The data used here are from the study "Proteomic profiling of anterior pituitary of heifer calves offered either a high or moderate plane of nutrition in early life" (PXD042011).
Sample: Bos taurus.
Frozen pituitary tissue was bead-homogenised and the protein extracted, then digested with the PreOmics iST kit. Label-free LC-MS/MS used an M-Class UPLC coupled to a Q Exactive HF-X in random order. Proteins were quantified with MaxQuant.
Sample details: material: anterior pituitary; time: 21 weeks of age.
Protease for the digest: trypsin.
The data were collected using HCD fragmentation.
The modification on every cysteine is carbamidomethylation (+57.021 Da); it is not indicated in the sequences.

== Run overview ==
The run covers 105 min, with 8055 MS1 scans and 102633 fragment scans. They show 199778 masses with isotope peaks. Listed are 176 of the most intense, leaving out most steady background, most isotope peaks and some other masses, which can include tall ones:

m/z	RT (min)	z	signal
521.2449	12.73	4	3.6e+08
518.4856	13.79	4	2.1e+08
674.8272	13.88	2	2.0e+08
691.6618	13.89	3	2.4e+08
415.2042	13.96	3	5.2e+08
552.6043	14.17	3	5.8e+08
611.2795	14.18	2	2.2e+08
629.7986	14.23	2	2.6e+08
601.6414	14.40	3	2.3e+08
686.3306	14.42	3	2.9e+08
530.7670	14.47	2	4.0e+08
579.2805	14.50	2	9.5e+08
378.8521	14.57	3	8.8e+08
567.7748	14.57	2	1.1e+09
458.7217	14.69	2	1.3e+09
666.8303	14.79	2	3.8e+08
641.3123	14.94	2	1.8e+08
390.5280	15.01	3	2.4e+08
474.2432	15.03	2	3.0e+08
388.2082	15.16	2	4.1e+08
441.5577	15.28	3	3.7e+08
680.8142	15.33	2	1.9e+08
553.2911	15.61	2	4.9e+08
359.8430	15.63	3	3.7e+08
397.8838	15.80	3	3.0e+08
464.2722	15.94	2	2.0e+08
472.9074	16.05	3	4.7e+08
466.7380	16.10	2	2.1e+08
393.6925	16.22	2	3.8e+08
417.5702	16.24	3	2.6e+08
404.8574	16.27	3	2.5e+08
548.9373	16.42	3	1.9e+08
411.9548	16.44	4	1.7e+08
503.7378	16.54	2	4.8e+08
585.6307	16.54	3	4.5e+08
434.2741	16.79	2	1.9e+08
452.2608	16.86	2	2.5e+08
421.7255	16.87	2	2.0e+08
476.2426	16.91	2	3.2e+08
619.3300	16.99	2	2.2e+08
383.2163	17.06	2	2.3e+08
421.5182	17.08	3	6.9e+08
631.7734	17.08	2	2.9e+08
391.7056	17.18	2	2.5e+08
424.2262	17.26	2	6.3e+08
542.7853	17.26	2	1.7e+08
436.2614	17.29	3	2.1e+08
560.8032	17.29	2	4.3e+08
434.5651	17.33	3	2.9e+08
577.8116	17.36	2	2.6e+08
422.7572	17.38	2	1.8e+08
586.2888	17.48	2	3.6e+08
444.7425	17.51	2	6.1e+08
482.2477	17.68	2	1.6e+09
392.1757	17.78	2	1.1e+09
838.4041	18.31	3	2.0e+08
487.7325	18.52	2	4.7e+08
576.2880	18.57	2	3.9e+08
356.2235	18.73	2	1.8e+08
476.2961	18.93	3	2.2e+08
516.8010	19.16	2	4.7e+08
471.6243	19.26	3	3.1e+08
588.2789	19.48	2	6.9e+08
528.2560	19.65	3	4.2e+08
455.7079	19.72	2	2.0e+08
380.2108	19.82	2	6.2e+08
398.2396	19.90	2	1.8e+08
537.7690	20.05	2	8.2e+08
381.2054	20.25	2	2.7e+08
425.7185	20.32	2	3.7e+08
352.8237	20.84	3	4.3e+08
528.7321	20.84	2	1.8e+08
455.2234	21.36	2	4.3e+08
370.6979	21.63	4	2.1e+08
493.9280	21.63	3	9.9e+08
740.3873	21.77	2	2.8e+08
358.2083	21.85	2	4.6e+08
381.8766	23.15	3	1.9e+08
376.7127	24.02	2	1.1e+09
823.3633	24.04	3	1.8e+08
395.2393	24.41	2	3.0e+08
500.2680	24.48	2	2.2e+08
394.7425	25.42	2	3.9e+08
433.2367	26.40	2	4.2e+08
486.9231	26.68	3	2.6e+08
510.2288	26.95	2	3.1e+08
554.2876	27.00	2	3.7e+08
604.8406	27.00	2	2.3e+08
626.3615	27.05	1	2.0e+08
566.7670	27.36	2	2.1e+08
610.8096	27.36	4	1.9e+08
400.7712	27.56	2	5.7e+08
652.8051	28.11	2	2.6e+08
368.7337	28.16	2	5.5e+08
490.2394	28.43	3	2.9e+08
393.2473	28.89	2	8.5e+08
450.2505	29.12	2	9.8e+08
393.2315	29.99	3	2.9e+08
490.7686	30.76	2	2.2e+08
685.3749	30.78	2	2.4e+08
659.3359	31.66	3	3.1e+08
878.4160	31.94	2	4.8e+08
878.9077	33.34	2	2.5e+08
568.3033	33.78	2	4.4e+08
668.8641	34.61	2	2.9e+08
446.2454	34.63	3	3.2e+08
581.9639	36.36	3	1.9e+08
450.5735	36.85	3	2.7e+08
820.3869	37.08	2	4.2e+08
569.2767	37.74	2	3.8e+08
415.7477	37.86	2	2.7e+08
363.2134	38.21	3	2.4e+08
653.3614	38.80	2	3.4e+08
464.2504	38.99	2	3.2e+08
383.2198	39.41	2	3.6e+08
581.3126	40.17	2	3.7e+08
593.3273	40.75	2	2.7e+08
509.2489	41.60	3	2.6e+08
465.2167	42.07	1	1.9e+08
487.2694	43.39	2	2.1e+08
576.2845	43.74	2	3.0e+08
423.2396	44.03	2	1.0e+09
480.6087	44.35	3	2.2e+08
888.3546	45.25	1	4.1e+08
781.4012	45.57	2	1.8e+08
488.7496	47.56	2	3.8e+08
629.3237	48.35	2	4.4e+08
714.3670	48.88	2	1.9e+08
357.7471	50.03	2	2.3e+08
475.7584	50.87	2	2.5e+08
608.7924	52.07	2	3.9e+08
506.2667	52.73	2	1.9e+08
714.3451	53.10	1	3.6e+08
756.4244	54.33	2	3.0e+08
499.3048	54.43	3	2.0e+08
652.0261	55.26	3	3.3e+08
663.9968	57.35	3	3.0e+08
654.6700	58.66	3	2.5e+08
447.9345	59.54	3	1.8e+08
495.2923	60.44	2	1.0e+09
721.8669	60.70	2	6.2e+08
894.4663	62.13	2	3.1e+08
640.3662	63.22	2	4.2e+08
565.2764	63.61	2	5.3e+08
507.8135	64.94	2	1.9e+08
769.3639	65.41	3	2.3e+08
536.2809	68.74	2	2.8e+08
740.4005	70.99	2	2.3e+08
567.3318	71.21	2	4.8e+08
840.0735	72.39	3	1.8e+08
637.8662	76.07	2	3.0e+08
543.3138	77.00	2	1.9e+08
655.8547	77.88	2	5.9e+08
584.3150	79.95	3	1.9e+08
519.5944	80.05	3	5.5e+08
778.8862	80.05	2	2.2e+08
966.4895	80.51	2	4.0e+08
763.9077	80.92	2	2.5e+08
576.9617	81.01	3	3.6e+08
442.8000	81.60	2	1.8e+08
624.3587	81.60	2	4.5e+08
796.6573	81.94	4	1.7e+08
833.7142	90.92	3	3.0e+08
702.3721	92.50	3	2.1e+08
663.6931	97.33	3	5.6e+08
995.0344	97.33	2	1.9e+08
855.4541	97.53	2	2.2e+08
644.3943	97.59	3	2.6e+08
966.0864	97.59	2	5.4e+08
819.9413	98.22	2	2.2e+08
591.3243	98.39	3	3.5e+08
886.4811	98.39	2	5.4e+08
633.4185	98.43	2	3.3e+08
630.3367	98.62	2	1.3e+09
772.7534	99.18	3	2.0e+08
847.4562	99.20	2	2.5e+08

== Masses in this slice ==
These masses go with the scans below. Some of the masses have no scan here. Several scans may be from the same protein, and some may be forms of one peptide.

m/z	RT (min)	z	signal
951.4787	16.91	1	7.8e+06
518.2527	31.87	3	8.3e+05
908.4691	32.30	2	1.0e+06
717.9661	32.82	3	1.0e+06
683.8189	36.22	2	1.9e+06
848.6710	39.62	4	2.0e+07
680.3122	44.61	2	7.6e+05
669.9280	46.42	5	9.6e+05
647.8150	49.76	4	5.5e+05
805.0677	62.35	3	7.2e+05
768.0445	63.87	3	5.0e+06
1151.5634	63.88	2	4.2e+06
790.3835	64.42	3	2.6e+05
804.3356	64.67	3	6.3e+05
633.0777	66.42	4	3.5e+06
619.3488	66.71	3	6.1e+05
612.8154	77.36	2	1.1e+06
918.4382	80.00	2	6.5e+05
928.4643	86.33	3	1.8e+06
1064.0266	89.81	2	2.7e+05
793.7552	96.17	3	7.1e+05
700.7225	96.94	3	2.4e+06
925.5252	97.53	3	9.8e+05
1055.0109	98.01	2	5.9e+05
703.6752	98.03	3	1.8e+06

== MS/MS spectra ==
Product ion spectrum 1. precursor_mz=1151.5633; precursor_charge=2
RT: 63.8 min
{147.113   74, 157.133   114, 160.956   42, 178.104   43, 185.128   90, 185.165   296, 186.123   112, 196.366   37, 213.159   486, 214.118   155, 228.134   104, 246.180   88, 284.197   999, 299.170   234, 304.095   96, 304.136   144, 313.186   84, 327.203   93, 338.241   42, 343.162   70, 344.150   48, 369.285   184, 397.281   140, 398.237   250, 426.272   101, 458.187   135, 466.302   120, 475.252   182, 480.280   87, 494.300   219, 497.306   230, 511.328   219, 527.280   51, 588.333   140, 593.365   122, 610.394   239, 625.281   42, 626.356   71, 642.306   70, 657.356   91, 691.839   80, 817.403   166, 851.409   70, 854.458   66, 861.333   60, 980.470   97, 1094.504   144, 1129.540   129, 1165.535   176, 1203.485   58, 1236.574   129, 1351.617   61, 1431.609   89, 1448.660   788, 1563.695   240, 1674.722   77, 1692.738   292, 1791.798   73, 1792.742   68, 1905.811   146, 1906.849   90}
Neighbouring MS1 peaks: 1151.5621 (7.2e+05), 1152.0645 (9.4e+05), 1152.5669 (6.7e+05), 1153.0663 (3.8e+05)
Assignments: 147.113 (y1 +K) | 246.180 (y2 +V) | 475.252 (y4 +ND) | 588.333 (y5 +I) | 817.403 (y7 +ND) | 980.470 (y8 +Y) | 1094.504 (y9 +N) | 1165.535 (y10 +A) | 1236.574 (y11 +A) | 1351.617 (y12 +D) | 1448.660 (y13 +P) | 1563.695 (y14 +D) | 1692.738 (y15 +E) | 1791.798 (y16 +V) | 1905.811 (y17 +N) | 213.159 (b2 +VI) | 284.197 (b3 +A) | 397.281 (b4 +I) | 511.328 (b5 +N) | 610.394 (b6 +V) | 854.458 (b8 +ED) | 1674.722 (y15-H2O) | 494.300 (b5-NH3) | 593.365 (b6-NH3) | 185.165 (a2) | 369.285 (a4) | 157.133 (int(IA-CO)) | 185.128 (int(IA)) | 186.123 (int(NV-CO)) | 214.118 (int(NV)) | 228.134 (int(IN)) | 299.170 (int(AIN)) | 327.203 (int(INV)) | 343.162 (int(NVE)) | 398.237 (int(AINV)) | 458.187 (int(NVED))
Candidates, best first: {"VIAINVEDPDAANYNDINDVK": "99%"}
Source protein: Inorganic pyrophosphatase (PPA1, P37980)

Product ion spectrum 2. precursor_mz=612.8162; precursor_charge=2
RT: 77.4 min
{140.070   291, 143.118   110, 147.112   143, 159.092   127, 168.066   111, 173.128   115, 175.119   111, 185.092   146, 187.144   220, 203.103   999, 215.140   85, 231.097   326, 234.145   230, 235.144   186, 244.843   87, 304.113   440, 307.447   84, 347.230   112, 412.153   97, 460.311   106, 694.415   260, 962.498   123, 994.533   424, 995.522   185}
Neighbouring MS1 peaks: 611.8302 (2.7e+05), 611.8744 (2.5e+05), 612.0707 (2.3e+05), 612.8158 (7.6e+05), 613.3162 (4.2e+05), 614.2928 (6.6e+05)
Assignments: 147.112 (y1 +K) | 234.145 (y2 +S) | 347.230 (y3 +L) | 460.311 (y4 +L) | 694.415 (y6 +SF) | 994.533 (y9 +GGW) | 231.097 (b2 +TE) | 203.103 (a2) | 159.092 (immonium W)
Candidates, best first: {"TEGGWSFLLSK": "99%"}
Source protein: Leucyl-cystinyl aminopeptidase (LNPEP, A0A3Q1MG97)

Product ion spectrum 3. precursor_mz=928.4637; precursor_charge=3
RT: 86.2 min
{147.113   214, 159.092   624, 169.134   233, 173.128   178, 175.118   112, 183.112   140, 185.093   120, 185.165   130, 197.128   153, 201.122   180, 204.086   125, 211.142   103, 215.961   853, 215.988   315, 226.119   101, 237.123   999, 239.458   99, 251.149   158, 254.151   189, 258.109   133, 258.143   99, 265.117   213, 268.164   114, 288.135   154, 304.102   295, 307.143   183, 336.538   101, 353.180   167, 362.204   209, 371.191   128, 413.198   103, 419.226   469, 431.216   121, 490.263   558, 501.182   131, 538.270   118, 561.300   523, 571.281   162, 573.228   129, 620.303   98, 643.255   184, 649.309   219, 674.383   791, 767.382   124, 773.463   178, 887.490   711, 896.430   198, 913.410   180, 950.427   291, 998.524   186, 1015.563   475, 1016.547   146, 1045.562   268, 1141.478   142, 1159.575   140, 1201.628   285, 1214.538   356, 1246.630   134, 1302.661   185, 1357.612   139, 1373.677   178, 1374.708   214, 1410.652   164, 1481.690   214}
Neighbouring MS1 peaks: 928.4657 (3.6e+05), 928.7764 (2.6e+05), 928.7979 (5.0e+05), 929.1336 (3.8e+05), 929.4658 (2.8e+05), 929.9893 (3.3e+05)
Assignments: 147.113 (y1 +K) | 362.204 (y3 +SQ) | 419.226 (y4 +G) | 490.263 (y5 +A) | 561.300 (y6 +A) | 674.383 (y7 +L) | 773.463 (y8 +V) | 887.490 (y9 +N) | 1015.563 (y10 +Q) | 1201.628 (y11 +W) | 1302.661 (y12 +T) | 265.117 (b2 +TY) | 913.410 (b7) | 1214.538 (b10 +ATE) | 1410.652 (b12 +PV) | 1481.690 (b13 +A) | 258.143 (y2-NH3) | 998.524 (y10-NH3) | 237.123 (a2) | 169.134 (int(PV-CO)) | 197.128 (int(PV)) | 268.164 (int(PVA)) | 288.135 (int(TW)) | 649.309 (int(PEWHV)) | 159.092 (immonium W)
Candidates, best first: {"TYPEWHVATEPVATWQNVLAAGSQK": "99%"}
Source protein: Deoxyguanosine kinase (DGUOK, Q2KIN2)

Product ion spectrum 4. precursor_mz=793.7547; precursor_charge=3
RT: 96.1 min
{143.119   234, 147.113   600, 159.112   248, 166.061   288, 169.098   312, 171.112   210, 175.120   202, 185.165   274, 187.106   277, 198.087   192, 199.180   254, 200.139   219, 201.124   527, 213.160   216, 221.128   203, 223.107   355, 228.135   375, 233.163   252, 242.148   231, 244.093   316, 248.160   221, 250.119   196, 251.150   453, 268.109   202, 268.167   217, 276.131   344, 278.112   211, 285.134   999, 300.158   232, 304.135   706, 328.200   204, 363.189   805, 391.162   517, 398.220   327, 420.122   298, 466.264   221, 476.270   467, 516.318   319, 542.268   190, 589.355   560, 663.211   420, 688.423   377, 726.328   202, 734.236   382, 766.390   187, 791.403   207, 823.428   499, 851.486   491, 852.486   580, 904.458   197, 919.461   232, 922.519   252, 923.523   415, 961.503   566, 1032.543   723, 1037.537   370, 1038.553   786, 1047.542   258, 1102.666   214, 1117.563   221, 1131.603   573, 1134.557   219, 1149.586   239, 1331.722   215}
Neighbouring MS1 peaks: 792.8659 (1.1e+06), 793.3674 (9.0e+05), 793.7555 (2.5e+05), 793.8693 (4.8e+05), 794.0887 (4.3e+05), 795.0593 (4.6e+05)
Assignments: 147.113 (y1 +K) | 248.160 (y2 +T) | 466.264 (y4 +FA) | 961.503 (y9) | 1032.543 (y10 +A) | 1131.603 (y11 +V) | 1331.722 (y13 +SI) | 285.134 (b2 +FH) | 398.220 (b3 +L) | 542.268 (b5 +GS) | 919.461 (b8 +YTI) | 1047.542 (b9 +Q) | 1134.557 (b10 +S) | 1038.553 (y20-H2O²⁺) | 823.428 (b16-NH3²⁺) | 228.135 (int(VAG))
Candidates, best first: {"FHLGSYTIQSIVAGSTHLFATK picked at isotope +1": "99%"}
Source protein: Leucyl-cystinyl aminopeptidase (LNPEP, A0A3Q1MG97)

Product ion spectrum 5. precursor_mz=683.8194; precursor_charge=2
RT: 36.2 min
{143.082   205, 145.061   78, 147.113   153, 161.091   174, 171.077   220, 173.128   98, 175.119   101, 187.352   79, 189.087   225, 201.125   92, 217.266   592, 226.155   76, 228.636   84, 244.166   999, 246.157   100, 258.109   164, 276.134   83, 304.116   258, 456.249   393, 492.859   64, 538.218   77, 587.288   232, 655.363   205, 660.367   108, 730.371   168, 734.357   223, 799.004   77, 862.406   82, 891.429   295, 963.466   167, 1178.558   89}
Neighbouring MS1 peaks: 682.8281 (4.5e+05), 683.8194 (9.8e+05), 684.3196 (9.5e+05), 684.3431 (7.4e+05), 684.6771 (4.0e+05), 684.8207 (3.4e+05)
Assignments: 147.113 (y1 +K) | 244.166 (y2 +P) | 456.249 (y4 +PD) | 587.288 (y5 +M) | 734.357 (y6 +F) | 862.406 (y7 +Q) | 963.466 (y8 +T) | 1178.558 (y11 +SGA) | 189.087 (b2 +ST) | 226.155 (y2-H2O) | 171.077 (b2-H2O) | 258.109 (b3-H2O) | 161.091 (a2) | 145.061 (int(SG)) | 276.134 (int(QF))
Candidates, best first: {"STSGATQFMPDPK": "99%"}
Source protein: MICOS complex subunit MIC27 (APOL, Q3SZ27)

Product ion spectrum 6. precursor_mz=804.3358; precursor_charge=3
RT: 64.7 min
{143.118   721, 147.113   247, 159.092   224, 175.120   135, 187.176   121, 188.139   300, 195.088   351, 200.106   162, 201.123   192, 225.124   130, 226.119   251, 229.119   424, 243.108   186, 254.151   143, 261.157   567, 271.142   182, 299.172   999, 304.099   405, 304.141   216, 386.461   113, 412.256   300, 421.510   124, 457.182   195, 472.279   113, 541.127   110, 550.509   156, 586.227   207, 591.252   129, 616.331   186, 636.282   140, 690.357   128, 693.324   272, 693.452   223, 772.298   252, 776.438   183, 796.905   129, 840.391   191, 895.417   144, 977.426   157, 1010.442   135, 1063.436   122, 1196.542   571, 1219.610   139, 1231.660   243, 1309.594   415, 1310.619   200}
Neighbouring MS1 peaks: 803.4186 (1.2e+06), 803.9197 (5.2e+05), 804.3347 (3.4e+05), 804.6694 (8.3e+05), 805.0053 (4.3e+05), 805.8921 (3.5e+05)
Assignments: 147.113 (y1 +K) | 261.157 (y2 +N) | 693.324 (y6) | 840.391 (y7 +F) | 195.088 (b2 +HG) | 457.182 (b4 +FD) | 586.227 (b5 +E) | 772.298 (b6 +W) | 1063.436 (b9 +FGS) | 159.092 (immonium W)
Candidates, best first: {"HGFDEWFGSPNCHFGPYDNK": "90%"}
Source protein: N-acetylgalactosamine-6-sulfatase (GALNS, A0AAA9U1E9)

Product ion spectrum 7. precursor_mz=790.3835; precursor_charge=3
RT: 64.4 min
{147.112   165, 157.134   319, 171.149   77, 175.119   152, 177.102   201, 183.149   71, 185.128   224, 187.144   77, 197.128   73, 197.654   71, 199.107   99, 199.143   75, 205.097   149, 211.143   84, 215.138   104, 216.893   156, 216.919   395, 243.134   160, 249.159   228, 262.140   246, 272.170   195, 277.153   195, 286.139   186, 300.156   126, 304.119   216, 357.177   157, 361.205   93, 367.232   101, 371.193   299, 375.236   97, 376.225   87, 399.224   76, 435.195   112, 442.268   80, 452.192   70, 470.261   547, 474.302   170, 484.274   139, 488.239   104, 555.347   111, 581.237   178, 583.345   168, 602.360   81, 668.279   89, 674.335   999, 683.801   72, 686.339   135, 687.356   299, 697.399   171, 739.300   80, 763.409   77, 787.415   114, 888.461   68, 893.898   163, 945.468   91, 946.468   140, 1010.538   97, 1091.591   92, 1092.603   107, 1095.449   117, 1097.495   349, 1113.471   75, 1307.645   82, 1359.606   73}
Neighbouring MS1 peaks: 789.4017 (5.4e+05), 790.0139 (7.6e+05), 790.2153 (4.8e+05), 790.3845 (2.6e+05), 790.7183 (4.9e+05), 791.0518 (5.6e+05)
Assignments: 147.112 (y1 +K) | 262.140 (y2 +D) | 361.205 (y3 +V) | 674.335 (y6 +PTD) | 787.415 (y7 +I) | 888.461 (y8 +T) | 893.898 (y16²⁺) | 185.128 (b2 +AI) | 399.224 (b4 +VD) | 470.261 (b5 +A) | 583.345 (b6 +L) | 157.134 (a2) | 442.268 (a5) | 555.347 (a6) | 286.139 (int(VDA)) | 300.156 (int(DAL)) | 452.192 (int(PPPC)) | 581.237 (int(PPPCE))
Candidates, best first: {"AIVDALPPPCESACTIPTDVDK": "90%"}
Source protein: Inorganic pyrophosphatase (PPA1, P37980)

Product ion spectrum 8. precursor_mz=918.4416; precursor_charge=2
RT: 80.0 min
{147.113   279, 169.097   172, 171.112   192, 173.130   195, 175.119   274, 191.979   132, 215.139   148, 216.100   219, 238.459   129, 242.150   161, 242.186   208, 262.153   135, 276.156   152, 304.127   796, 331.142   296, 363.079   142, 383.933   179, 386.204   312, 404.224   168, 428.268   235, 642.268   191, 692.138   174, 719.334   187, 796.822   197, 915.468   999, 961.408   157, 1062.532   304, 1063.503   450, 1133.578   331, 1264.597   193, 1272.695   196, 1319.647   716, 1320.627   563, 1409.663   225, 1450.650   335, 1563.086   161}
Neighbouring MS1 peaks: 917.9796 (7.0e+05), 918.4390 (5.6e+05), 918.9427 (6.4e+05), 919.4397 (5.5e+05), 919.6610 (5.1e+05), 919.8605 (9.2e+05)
Assignments: 175.119 (y1 +R) | 262.153 (y2 +S) | 404.224 (y4 +AA) | 719.334 (y6 +WE) | 915.468 (y8 +PV) | 1062.532 (y9 +F) | 1133.578 (y10 +A) | 1319.647 (y12 +GE) | 1450.650 (y13 +M) | 171.112 (b2 +GL) | 386.204 (b4 +NT)
Candidates, best first: {"GLNTMGEAFPVWEAASR": "99%"}
Source protein: Prominin 2 (PROM2, E1BM92)

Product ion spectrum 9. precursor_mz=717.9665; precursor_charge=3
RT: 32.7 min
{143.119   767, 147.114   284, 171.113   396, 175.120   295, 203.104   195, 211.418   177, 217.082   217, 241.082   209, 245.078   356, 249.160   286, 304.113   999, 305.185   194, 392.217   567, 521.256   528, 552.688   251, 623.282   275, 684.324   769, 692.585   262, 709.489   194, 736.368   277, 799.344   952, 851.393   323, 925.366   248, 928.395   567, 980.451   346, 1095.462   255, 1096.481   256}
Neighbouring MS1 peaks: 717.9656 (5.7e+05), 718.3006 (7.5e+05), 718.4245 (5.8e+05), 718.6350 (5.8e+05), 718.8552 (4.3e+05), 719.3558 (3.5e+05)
Assignments: 147.114 (y1 +K) | 305.185 (y3 +SA) | 392.217 (y4 +S) | 521.256 (y5 +E) | 684.324 (y6 +Y) | 799.344 (y7 +D) | 928.395 (y8 +E) | 171.113 (b2 +GL) | 623.282 (b6) | 736.368 (b7 +L) | 851.393 (b8 +D) | 980.451 (b9 +E) | 1095.462 (b10 +D) | 143.119 (a2) | 217.082 (int(ES)) | 245.078 (int(DE))
Candidates, best first: {"GLGEHELDEDEEDYESSAK": "99%"}
Source protein: Leucyl-cystinyl aminopeptidase (LNPEP, A0A3Q1MG97)

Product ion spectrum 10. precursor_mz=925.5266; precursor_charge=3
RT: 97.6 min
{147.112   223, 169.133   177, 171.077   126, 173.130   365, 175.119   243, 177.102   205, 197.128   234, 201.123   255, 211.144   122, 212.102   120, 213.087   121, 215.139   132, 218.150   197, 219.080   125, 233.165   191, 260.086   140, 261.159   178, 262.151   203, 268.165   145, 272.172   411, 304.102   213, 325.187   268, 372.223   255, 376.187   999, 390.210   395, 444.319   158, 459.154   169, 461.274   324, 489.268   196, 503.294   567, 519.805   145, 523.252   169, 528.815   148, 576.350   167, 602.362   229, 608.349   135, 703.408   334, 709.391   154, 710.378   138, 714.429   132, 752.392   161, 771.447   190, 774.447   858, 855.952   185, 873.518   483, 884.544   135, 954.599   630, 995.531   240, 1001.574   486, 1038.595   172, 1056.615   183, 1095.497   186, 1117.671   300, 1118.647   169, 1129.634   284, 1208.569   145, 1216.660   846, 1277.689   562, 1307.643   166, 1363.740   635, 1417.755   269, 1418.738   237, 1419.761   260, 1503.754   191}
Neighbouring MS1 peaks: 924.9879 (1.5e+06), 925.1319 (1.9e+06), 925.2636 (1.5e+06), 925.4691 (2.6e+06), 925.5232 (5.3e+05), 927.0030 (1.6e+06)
Assignments: 147.112 (y1 +K) | 218.150 (y2 +A) | 444.319 (y4 +II) | 954.599 (y9) | 1117.671 (y10 +Y) | 1277.689 (y11 +C) | 714.429 (b6) | 771.447 (b7 +G) | 884.544 (b8 +L) | 1056.615 (b10 +AT) | 528.815 (b10²⁺) | 201.123 (y2-NH3) | 1038.595 (b10-H2O) | 519.805 (b10-H2O²⁺) | 576.350 (b11-H2O²⁺) | 268.165 (int(PLG)) | 325.187 (int(PVQ))
Candidates, best first: {"RIAYPLGLATLGATVCYPVQSVIIAK": "90%"}
Source protein: MICOS complex subunit MIC27 (APOL, Q3SZ27)
Probable co-eluting peptide: LFDIFSQQVATVIQSR [z=2] - 175.119 (y1) | 261.159 (b2) | 262.151 (y2) | 376.187 (b3) | 390.210 (y3) | 489.268 (b4) | 503.294 (y4) | 602.362 (y5) | 703.408 (y6) | 774.447 (y7) | 873.518 (y8) | 1001.574 (y9) | 1129.634 (y10) | 1216.660 (y11) | 1363.740 (y12)

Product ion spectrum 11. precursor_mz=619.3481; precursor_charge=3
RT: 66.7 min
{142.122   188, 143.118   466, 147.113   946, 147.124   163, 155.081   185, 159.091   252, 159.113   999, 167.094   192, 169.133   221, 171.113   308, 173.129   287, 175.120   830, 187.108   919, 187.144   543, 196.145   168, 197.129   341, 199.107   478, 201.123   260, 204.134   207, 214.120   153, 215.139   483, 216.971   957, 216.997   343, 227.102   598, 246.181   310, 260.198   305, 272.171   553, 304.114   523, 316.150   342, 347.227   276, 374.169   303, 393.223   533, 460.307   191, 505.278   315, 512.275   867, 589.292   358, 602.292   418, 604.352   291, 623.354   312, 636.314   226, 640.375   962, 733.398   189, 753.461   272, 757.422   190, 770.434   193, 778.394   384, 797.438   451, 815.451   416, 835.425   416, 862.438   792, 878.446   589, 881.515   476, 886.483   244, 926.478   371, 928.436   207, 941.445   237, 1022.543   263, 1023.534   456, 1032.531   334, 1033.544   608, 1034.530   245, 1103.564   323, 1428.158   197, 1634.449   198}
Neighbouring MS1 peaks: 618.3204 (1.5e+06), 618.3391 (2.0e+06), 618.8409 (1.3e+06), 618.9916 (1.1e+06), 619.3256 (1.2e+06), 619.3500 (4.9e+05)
Assignments: 147.113 (y1 +K) | 260.198 (y2 +I) | 505.278 (y4 +NM) | 604.352 (y5 +V) | 733.398 (y6 +E) | 862.438 (y7 +E) | 1032.531 (y9 +GI) | 1103.564 (y10 +A) | 640.375 (b6) | 753.461 (b7 +I) | 881.515 (b9 +AG) | 623.354 (b6-NH3)
Candidates, best first: {"KLAVNNIAGIEEVNMIK": "99%"}
Source protein: Transcription factor BTF3 homolog 4 (BTF3L4, Q2KIY7)

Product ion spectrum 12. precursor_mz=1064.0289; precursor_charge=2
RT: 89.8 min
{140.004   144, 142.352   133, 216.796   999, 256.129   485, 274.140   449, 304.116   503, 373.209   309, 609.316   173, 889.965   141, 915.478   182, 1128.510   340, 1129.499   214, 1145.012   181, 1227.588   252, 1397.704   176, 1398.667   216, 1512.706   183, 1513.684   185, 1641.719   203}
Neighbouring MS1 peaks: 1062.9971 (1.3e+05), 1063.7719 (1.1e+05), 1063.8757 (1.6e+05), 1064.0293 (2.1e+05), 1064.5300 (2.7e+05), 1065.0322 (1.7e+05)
Assignments: 609.316 (y5) | 1128.510 (y9) | 1227.588 (y10 +V) | 1397.704 (y12 +GL) | 1512.706 (y13 +D) | 274.140 (b3 +SSV) | 373.209 (b4 +V) | 256.129 (b3-H2O)
Candidates, best first: {"SSVVLEDGLVQDEFFESVK": "90%"}
Source protein: Leucyl-cystinyl aminopeptidase (LNPEP, A0A3Q1MG97)

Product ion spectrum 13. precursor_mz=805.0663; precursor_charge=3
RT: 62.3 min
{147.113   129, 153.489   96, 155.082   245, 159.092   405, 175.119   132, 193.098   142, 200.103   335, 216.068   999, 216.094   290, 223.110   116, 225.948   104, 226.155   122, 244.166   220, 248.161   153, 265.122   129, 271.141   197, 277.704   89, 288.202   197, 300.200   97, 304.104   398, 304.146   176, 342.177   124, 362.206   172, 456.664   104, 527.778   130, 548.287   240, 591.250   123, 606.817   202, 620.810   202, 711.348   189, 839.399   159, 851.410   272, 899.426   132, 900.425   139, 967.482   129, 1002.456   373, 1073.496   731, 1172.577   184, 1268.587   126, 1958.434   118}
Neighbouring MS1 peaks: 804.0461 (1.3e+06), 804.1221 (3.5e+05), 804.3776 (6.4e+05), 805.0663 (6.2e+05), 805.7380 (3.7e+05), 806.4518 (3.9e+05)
Assignments: 147.113 (y1 +K) | 248.161 (y2 +T) | 362.206 (y3 +N) | 548.287 (y4 +W) | 711.348 (y5 +Y) | 839.399 (y6 +Q) | 1002.456 (y7 +Y) | 1073.496 (y8 +A) | 1172.577 (y9 +V) | 155.082 (b2 +GP) | 527.778 (b10²⁺) | 620.810 (b11²⁺ +W) | 226.155 (a3) | 159.092 (immonium W)
Candidates, best first: {"GPVHIVHAENWVAYQYWNTK picked at isotope +1": "99%"}
Source protein: ER membrane protein complex subunit 1 (EMC1, A0A3Q1M901)

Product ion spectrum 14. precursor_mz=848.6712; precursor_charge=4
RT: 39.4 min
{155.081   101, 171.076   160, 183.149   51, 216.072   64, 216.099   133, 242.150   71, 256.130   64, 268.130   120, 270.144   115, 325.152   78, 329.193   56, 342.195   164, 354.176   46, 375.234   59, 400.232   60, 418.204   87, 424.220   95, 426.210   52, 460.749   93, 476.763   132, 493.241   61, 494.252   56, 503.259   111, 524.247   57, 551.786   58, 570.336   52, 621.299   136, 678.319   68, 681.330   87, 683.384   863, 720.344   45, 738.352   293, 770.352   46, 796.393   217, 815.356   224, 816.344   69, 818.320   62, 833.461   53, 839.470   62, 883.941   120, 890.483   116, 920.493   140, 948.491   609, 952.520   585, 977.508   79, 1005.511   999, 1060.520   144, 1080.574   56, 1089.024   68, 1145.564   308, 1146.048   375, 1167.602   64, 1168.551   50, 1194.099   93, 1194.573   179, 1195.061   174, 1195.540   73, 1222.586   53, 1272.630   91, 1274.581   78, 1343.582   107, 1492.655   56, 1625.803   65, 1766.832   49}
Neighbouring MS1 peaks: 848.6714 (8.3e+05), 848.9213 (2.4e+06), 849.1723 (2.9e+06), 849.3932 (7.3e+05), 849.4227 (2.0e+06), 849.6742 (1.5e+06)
Assignments: no assignments
Candidates, best first: none found

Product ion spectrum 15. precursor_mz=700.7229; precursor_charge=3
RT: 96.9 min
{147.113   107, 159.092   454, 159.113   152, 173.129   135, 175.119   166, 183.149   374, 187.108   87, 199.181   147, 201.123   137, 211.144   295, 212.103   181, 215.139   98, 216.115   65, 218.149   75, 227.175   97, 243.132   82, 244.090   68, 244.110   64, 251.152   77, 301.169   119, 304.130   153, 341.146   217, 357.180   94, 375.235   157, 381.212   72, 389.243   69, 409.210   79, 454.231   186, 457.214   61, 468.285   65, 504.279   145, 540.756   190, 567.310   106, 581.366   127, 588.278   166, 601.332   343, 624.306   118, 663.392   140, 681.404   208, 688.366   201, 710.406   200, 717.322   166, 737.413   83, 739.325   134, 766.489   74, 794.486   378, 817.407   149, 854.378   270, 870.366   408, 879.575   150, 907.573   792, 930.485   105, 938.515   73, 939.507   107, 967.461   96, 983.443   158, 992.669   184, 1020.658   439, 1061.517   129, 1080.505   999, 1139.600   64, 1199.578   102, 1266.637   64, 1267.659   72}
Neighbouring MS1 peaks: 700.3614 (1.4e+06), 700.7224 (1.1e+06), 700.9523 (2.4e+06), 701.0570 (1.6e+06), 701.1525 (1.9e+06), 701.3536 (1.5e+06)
Assignments: 147.113 (y1 +K) | 218.149 (y2 +A) | 381.212 (y3 +Y) | 624.306 (y5 +QD) | 739.325 (y6 +D) | 870.366 (y7 +M) | 983.443 (y8 +I) | 1080.505 (y9 +P) | 540.756 (y9²⁺) | 681.404 (b6) | 794.486 (b7 +L) | 907.573 (b8 +L) | 1020.658 (b9 +L) | 201.123 (y2-NH3) | 663.392 (b6-H2O) | 766.489 (a7) | 879.575 (a8) | 457.214 (int(PIMD))
Candidates, best first: {"RPVLQSLLLPIMDQDYAK": "99%"}
Source protein: ER membrane protein complex subunit 1 (EMC1, A0A3Q1M901)

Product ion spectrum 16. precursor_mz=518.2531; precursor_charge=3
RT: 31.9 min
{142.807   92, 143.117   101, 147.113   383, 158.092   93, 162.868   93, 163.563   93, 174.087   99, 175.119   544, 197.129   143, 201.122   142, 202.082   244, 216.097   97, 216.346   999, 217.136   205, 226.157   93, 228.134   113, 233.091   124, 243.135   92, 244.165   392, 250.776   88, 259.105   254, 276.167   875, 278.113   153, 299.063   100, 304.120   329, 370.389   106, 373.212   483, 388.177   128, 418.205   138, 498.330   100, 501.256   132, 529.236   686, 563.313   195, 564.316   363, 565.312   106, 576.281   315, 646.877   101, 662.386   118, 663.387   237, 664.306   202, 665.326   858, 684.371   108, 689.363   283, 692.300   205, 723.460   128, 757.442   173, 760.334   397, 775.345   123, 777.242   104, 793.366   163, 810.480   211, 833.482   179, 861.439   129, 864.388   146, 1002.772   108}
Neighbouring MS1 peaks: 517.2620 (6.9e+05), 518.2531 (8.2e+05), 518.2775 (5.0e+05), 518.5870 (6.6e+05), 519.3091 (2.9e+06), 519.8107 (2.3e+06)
Assignments: 147.113 (y1 +K) | 244.165 (y2 +P) | 576.281 (y5 +SNM) | 689.363 (y6 +L) | 861.439 (y8 +TA) | 529.236 (b4) | 692.300 (b5 +Y) | 864.388 (b7 +TA) | 775.345 (b6-H2O) | 388.177 (b6-H2O²⁺) | 664.306 (a5)
Candidates, best first: {"RDEQYTALSNMPK": "99%"}
Source protein: Leucyl-cystinyl aminopeptidase (LNPEP, A0A3Q1MG97)

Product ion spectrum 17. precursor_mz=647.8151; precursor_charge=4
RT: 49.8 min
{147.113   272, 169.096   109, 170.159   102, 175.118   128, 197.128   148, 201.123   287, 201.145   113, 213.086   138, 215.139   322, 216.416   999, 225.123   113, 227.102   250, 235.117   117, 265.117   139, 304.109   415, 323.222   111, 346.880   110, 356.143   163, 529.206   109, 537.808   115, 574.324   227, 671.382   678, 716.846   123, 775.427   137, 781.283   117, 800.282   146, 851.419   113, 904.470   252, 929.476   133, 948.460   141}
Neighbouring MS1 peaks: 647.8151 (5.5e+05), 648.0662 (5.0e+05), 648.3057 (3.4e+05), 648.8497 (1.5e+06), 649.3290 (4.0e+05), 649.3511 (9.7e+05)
Assignments: 175.118 (y1 +R) | 574.324 (y6) | 671.382 (y7 +P) | 929.476 (y9 +EE) | 948.460 (y19²⁺) | 235.117 (b2 +HP) | 904.470 (b7) | 716.846 (b13²⁺) | 356.143 (int(EPE)) | 529.206 (int(PGGGME))
Candidates, best first: {"HPDRWIVPGGGMEPEEEPGTAAVR picked at isotope +1": "90%"}
Source protein: Diphosphoinositol polyphosphate phosphohydrolase 1 (NUDT3, A2VE79)

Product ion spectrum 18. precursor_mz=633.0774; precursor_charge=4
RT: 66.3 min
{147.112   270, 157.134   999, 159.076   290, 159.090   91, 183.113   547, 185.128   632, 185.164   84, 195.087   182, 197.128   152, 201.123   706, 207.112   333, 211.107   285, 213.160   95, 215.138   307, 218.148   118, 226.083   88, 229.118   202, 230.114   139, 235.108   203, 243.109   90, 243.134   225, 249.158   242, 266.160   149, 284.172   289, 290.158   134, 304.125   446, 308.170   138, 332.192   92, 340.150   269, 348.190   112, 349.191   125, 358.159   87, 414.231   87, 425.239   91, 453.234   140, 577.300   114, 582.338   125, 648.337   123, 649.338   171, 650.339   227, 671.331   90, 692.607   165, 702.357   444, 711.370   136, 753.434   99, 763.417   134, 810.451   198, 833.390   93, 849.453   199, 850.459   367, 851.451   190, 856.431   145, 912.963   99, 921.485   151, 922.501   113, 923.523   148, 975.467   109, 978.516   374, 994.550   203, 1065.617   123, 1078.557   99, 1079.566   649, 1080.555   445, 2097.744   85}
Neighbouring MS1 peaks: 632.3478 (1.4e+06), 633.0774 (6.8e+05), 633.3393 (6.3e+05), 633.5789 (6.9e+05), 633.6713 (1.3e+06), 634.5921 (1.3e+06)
Assignments: 147.112 (y1 +K) | 284.172 (y2 +H) | 753.434 (y6) | 671.331 (y11²⁺) | 856.431 (y14²⁺ +EQL) | 912.963 (y15²⁺ +L) | 229.118 (b2 +EV) | 358.159 (b3 +E) | 266.160 (y2-H2O) | 211.107 (b2-H2O) | 340.150 (b3-H2O) | 453.234 (b4-H2O) | 201.123 (a2) | 159.090 (immonium W)
Candidates, best first: {"EVELAYLEQLHGQHEAWLVHK": "90%"}
Source protein: Deoxyguanosine kinase (DGUOK, Q2KIN2)
Probable co-eluting peptide: HGLPPAEMAALVEHINAK [z=3] - 195.087 (b2) | 218.148 (y2) | 308.170 (b3) | 332.192 (y3) | 702.357 (b7) | 711.370 (y6) | 833.390 (b8) | 923.523 (y8) | 975.467 (b10)

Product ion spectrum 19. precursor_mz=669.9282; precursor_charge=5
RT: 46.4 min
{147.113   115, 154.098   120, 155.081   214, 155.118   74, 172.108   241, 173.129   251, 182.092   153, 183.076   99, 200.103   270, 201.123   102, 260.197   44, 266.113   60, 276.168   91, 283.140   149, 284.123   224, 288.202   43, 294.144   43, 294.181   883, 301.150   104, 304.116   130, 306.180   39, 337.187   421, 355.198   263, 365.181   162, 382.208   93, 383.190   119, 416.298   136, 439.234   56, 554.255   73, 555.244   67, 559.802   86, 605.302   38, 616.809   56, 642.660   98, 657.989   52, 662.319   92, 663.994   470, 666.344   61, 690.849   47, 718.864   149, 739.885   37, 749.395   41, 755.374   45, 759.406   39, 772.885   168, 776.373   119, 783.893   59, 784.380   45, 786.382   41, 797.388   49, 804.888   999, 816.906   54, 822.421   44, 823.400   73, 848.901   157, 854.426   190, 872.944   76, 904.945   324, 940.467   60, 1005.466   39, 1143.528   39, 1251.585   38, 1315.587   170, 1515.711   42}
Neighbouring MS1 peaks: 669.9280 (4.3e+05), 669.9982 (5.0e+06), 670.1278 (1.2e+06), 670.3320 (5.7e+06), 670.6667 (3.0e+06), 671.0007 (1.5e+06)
Assignments: 147.113 (y1 +K) | 416.298 (y3 +LR) | 616.809 (y10²⁺) | 666.344 (y11²⁺ +V) | 739.885 (y12²⁺ +F) | 797.388 (y13²⁺ +D) | 749.395 (b7) | 439.234 (b8²⁺ +Q) | 559.802 (b10²⁺ +IQ) | 690.849 (b12²⁺ +FD) | 755.374 (b13²⁺ +E) | 783.893 (b14²⁺ +G) | 200.103 (b4-NH3²⁺)
Candidates, best first: {"ASTRPVHQIQFDEGADDFVDREETADLRK": "90%"}
Source protein: Small ribosomal subunit protein mS31 (MRPS31, P82925)

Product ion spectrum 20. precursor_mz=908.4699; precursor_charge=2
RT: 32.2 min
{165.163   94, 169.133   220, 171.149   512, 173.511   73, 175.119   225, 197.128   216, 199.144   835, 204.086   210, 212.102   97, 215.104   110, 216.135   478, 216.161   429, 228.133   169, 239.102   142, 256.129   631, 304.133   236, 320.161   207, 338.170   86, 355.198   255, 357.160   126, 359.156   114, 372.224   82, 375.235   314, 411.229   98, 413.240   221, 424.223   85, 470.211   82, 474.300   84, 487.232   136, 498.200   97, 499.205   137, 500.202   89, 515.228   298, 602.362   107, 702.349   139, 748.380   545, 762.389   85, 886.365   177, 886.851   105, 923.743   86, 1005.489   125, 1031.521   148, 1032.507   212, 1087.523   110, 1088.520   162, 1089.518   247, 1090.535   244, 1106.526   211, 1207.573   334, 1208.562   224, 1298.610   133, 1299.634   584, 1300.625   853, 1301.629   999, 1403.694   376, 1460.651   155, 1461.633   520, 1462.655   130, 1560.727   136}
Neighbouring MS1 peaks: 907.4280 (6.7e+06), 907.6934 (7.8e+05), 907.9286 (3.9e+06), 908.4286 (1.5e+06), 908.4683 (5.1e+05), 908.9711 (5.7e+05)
Assignments: 748.380 (y8) | 1005.489 (y10 +EQ) | 1106.526 (y11 +T) | 1207.573 (y12 +T) | 1403.694 (y14 +PV) | 702.349 (y14²⁺) | 199.144 (b2 +VV) | 413.240 (b4 +VD) | 1088.520 (y11-H2O) | 171.149 (a2) | 359.156 (int(TEQ))
Candidates, best first: {"VVVDPVTTEQPSTSSAAK": "90%"}
Source protein: PH-interacting protein (PHIP, F1MPF7)

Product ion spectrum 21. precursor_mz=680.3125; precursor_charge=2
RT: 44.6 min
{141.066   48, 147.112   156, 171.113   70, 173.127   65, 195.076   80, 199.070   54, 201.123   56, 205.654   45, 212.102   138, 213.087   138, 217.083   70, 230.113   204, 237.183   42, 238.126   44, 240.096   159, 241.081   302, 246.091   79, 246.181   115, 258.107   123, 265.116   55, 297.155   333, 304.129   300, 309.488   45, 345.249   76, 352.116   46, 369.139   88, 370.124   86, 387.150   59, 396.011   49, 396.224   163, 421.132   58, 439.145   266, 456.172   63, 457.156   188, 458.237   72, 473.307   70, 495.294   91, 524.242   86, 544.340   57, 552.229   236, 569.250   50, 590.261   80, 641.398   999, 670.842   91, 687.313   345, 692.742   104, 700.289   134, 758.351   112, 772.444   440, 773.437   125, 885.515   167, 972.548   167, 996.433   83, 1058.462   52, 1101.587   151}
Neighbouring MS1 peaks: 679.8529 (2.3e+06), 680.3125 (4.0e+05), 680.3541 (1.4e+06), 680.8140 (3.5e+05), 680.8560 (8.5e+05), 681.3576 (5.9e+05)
Assignments: 147.112 (y1 +K) | 590.261 (y5) | 687.313 (y6 +P) | 758.351 (y7 +A) | 171.113 (b2 +AV)
Candidates, best first: {"AVMNWAPPGCEK": "90%"}
Source protein: N-acetylgalactosamine-6-sulfatase (GALNS, A0AAA9U1E9)

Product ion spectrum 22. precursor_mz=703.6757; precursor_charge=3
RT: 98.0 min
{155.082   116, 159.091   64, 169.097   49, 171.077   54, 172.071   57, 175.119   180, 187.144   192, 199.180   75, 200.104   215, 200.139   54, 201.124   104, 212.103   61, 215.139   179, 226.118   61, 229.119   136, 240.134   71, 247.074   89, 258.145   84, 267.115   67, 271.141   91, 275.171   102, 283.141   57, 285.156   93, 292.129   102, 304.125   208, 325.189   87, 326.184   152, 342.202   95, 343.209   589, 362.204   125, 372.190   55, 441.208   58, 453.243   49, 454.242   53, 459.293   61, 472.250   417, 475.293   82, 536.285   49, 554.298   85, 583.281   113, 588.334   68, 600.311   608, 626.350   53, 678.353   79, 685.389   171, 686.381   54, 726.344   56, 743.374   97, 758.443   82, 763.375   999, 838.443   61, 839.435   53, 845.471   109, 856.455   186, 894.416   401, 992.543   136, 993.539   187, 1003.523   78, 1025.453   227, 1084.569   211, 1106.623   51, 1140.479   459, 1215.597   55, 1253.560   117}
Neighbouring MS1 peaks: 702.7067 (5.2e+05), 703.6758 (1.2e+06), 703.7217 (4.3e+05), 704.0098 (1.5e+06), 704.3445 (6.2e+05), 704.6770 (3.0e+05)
Assignments: 175.119 (y1 +R) | 343.209 (y3 +PA) | 472.250 (y4 +E) | 600.311 (y5 +Q) | 763.375 (y6 +Y) | 894.416 (y7 +M) | 1025.453 (y8 +M) | 1140.479 (y9 +D) | 1253.560 (y10 +L) | 200.104 (b3 +AGA) | 271.141 (b4 +A) | 372.190 (b5 +T) | 743.374 (b9) | 856.455 (b10 +L) | 1084.569 (b12 +LD) | 1215.597 (b13 +M) | 326.184 (y3-NH3) | 454.242 (y4-H2O) | 583.281 (y5-NH3) | 441.208 (b6-H2O) | 554.298 (b7-H2O) | 726.344 (b9-NH3) | 838.443 (b10-H2O) | 839.435 (b10-NH3) | 169.097 (int(PA)) | 172.071 (int(GN)) | 201.124 (int(SL)) | 229.119 (int(LD)) | 240.134 (int(SLG-H2O)) | 247.074 (int(DM)) | 258.145 (int(SLG)) | 285.156 (int(LGN)) | 292.129 (int(YQ)) | 342.202 (int(LLD))
Candidates, best first: {"AGAATSLGNLLDMMYQEPAR": "99%"}
Source protein: Deoxyguanosine kinase (DGUOK, Q2KIN2)
Probable co-eluting peptide: TIVNYSPNLIFSGIEAIQK [z=3] - 215.139 (b2) | 275.171 (y2) | 459.293 (y4) | 588.334 (y5) | 758.443 (y7) | 845.471 (y8) | 992.543 (y9)

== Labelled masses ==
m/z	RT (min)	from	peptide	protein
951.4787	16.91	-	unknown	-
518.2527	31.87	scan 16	RDEQYTALSNMPK	LNPEP
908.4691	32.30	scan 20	VVVDPVTTEQPSTSSAAK	PHIP
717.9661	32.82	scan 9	GLGEHELDEDEEDYESSAK	LNPEP
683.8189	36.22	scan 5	STSGATQFMPDPK	APOL
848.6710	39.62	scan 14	unknown	-
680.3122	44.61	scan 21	AVMNWAPPGCEK	GALNS
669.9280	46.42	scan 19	ASTRPVHQIQFDEGADDFVDREETADLRK	MRPS31
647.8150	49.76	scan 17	HPDRWIVPGGGMEPEEEPGTAAVR picked at isotope +1	NUDT3
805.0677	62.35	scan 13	GPVHIVHAENWVAYQYWNTK picked at isotope +1	EMC1
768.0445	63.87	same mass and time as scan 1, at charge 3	VIAINVEDPDAANYNDINDVK	PPA1
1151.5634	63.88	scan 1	VIAINVEDPDAANYNDINDVK	PPA1
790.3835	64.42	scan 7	AIVDALPPPCESACTIPTDVDK	PPA1
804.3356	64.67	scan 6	HGFDEWFGSPNCHFGPYDNK	GALNS
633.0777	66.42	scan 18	EVELAYLEQLHGQHEAWLVHK	DGUOK
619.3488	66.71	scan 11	KLAVNNIAGIEEVNMIK	BTF3L4
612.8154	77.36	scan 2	TEGGWSFLLSK	LNPEP
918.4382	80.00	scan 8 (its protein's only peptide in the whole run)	GLNTMGEAFPVWEAASR	PROM2 (rests on one peptide)
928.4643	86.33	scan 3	TYPEWHVATEPVATWQNVLAAGSQK	DGUOK
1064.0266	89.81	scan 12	SSVVLEDGLVQDEFFESVK	LNPEP
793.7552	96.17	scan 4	FHLGSYTIQSIVAGSTHLFATK picked at isotope +1	LNPEP
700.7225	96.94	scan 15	RPVLQSLLLPIMDQDYAK	EMC1
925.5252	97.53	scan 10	RIAYPLGLATLGATVCYPVQSVIIAK	APOL
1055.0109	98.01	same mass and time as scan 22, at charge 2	AGAATSLGNLLDMMYQEPAR	DGUOK
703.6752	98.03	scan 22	AGAATSLGNLLDMMYQEPAR	DGUOK

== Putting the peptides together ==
- Scans 1 and 7: 2 peptides of Inorganic pyrophosphatase (PPA1, P37980). These scans cover residues 156-176 and 261-282 of its 289 residues.
- Scans 2, 4, 9, 12 and 16: 5 peptides of Leucyl-cystinyl aminopeptidase (LNPEP, A0A3Q1MG97). These scans cover residues 57-75, 321-333, 335-353, 900-910 and 986-1007 of its 1055 residues.
- Scans 3, 18 and 22: 3 peptides of Deoxyguanosine kinase (DGUOK, Q2KIN2). These scans cover residues 61-105 and 213-233 of its 277 residues.
- Scans 5 and 10: 2 peptides of MICOS complex subunit MIC27 (APOL, Q3SZ27). These scans cover residues 137-162 and 233-245 of its 264 residues.
- Scans 6 and 21: 2 peptides of N-acetylgalactosamine-6-sulfatase (GALNS, A0AAA9U1E9). These scans cover residues 224-243 and 563-574 of its 593 residues.
- Scans 13 and 15: 2 peptides of ER membrane protein complex subunit 1 (EMC1, A0A3Q1M901). These scans cover residues 664-681 and 823-842 of its 1036 residues.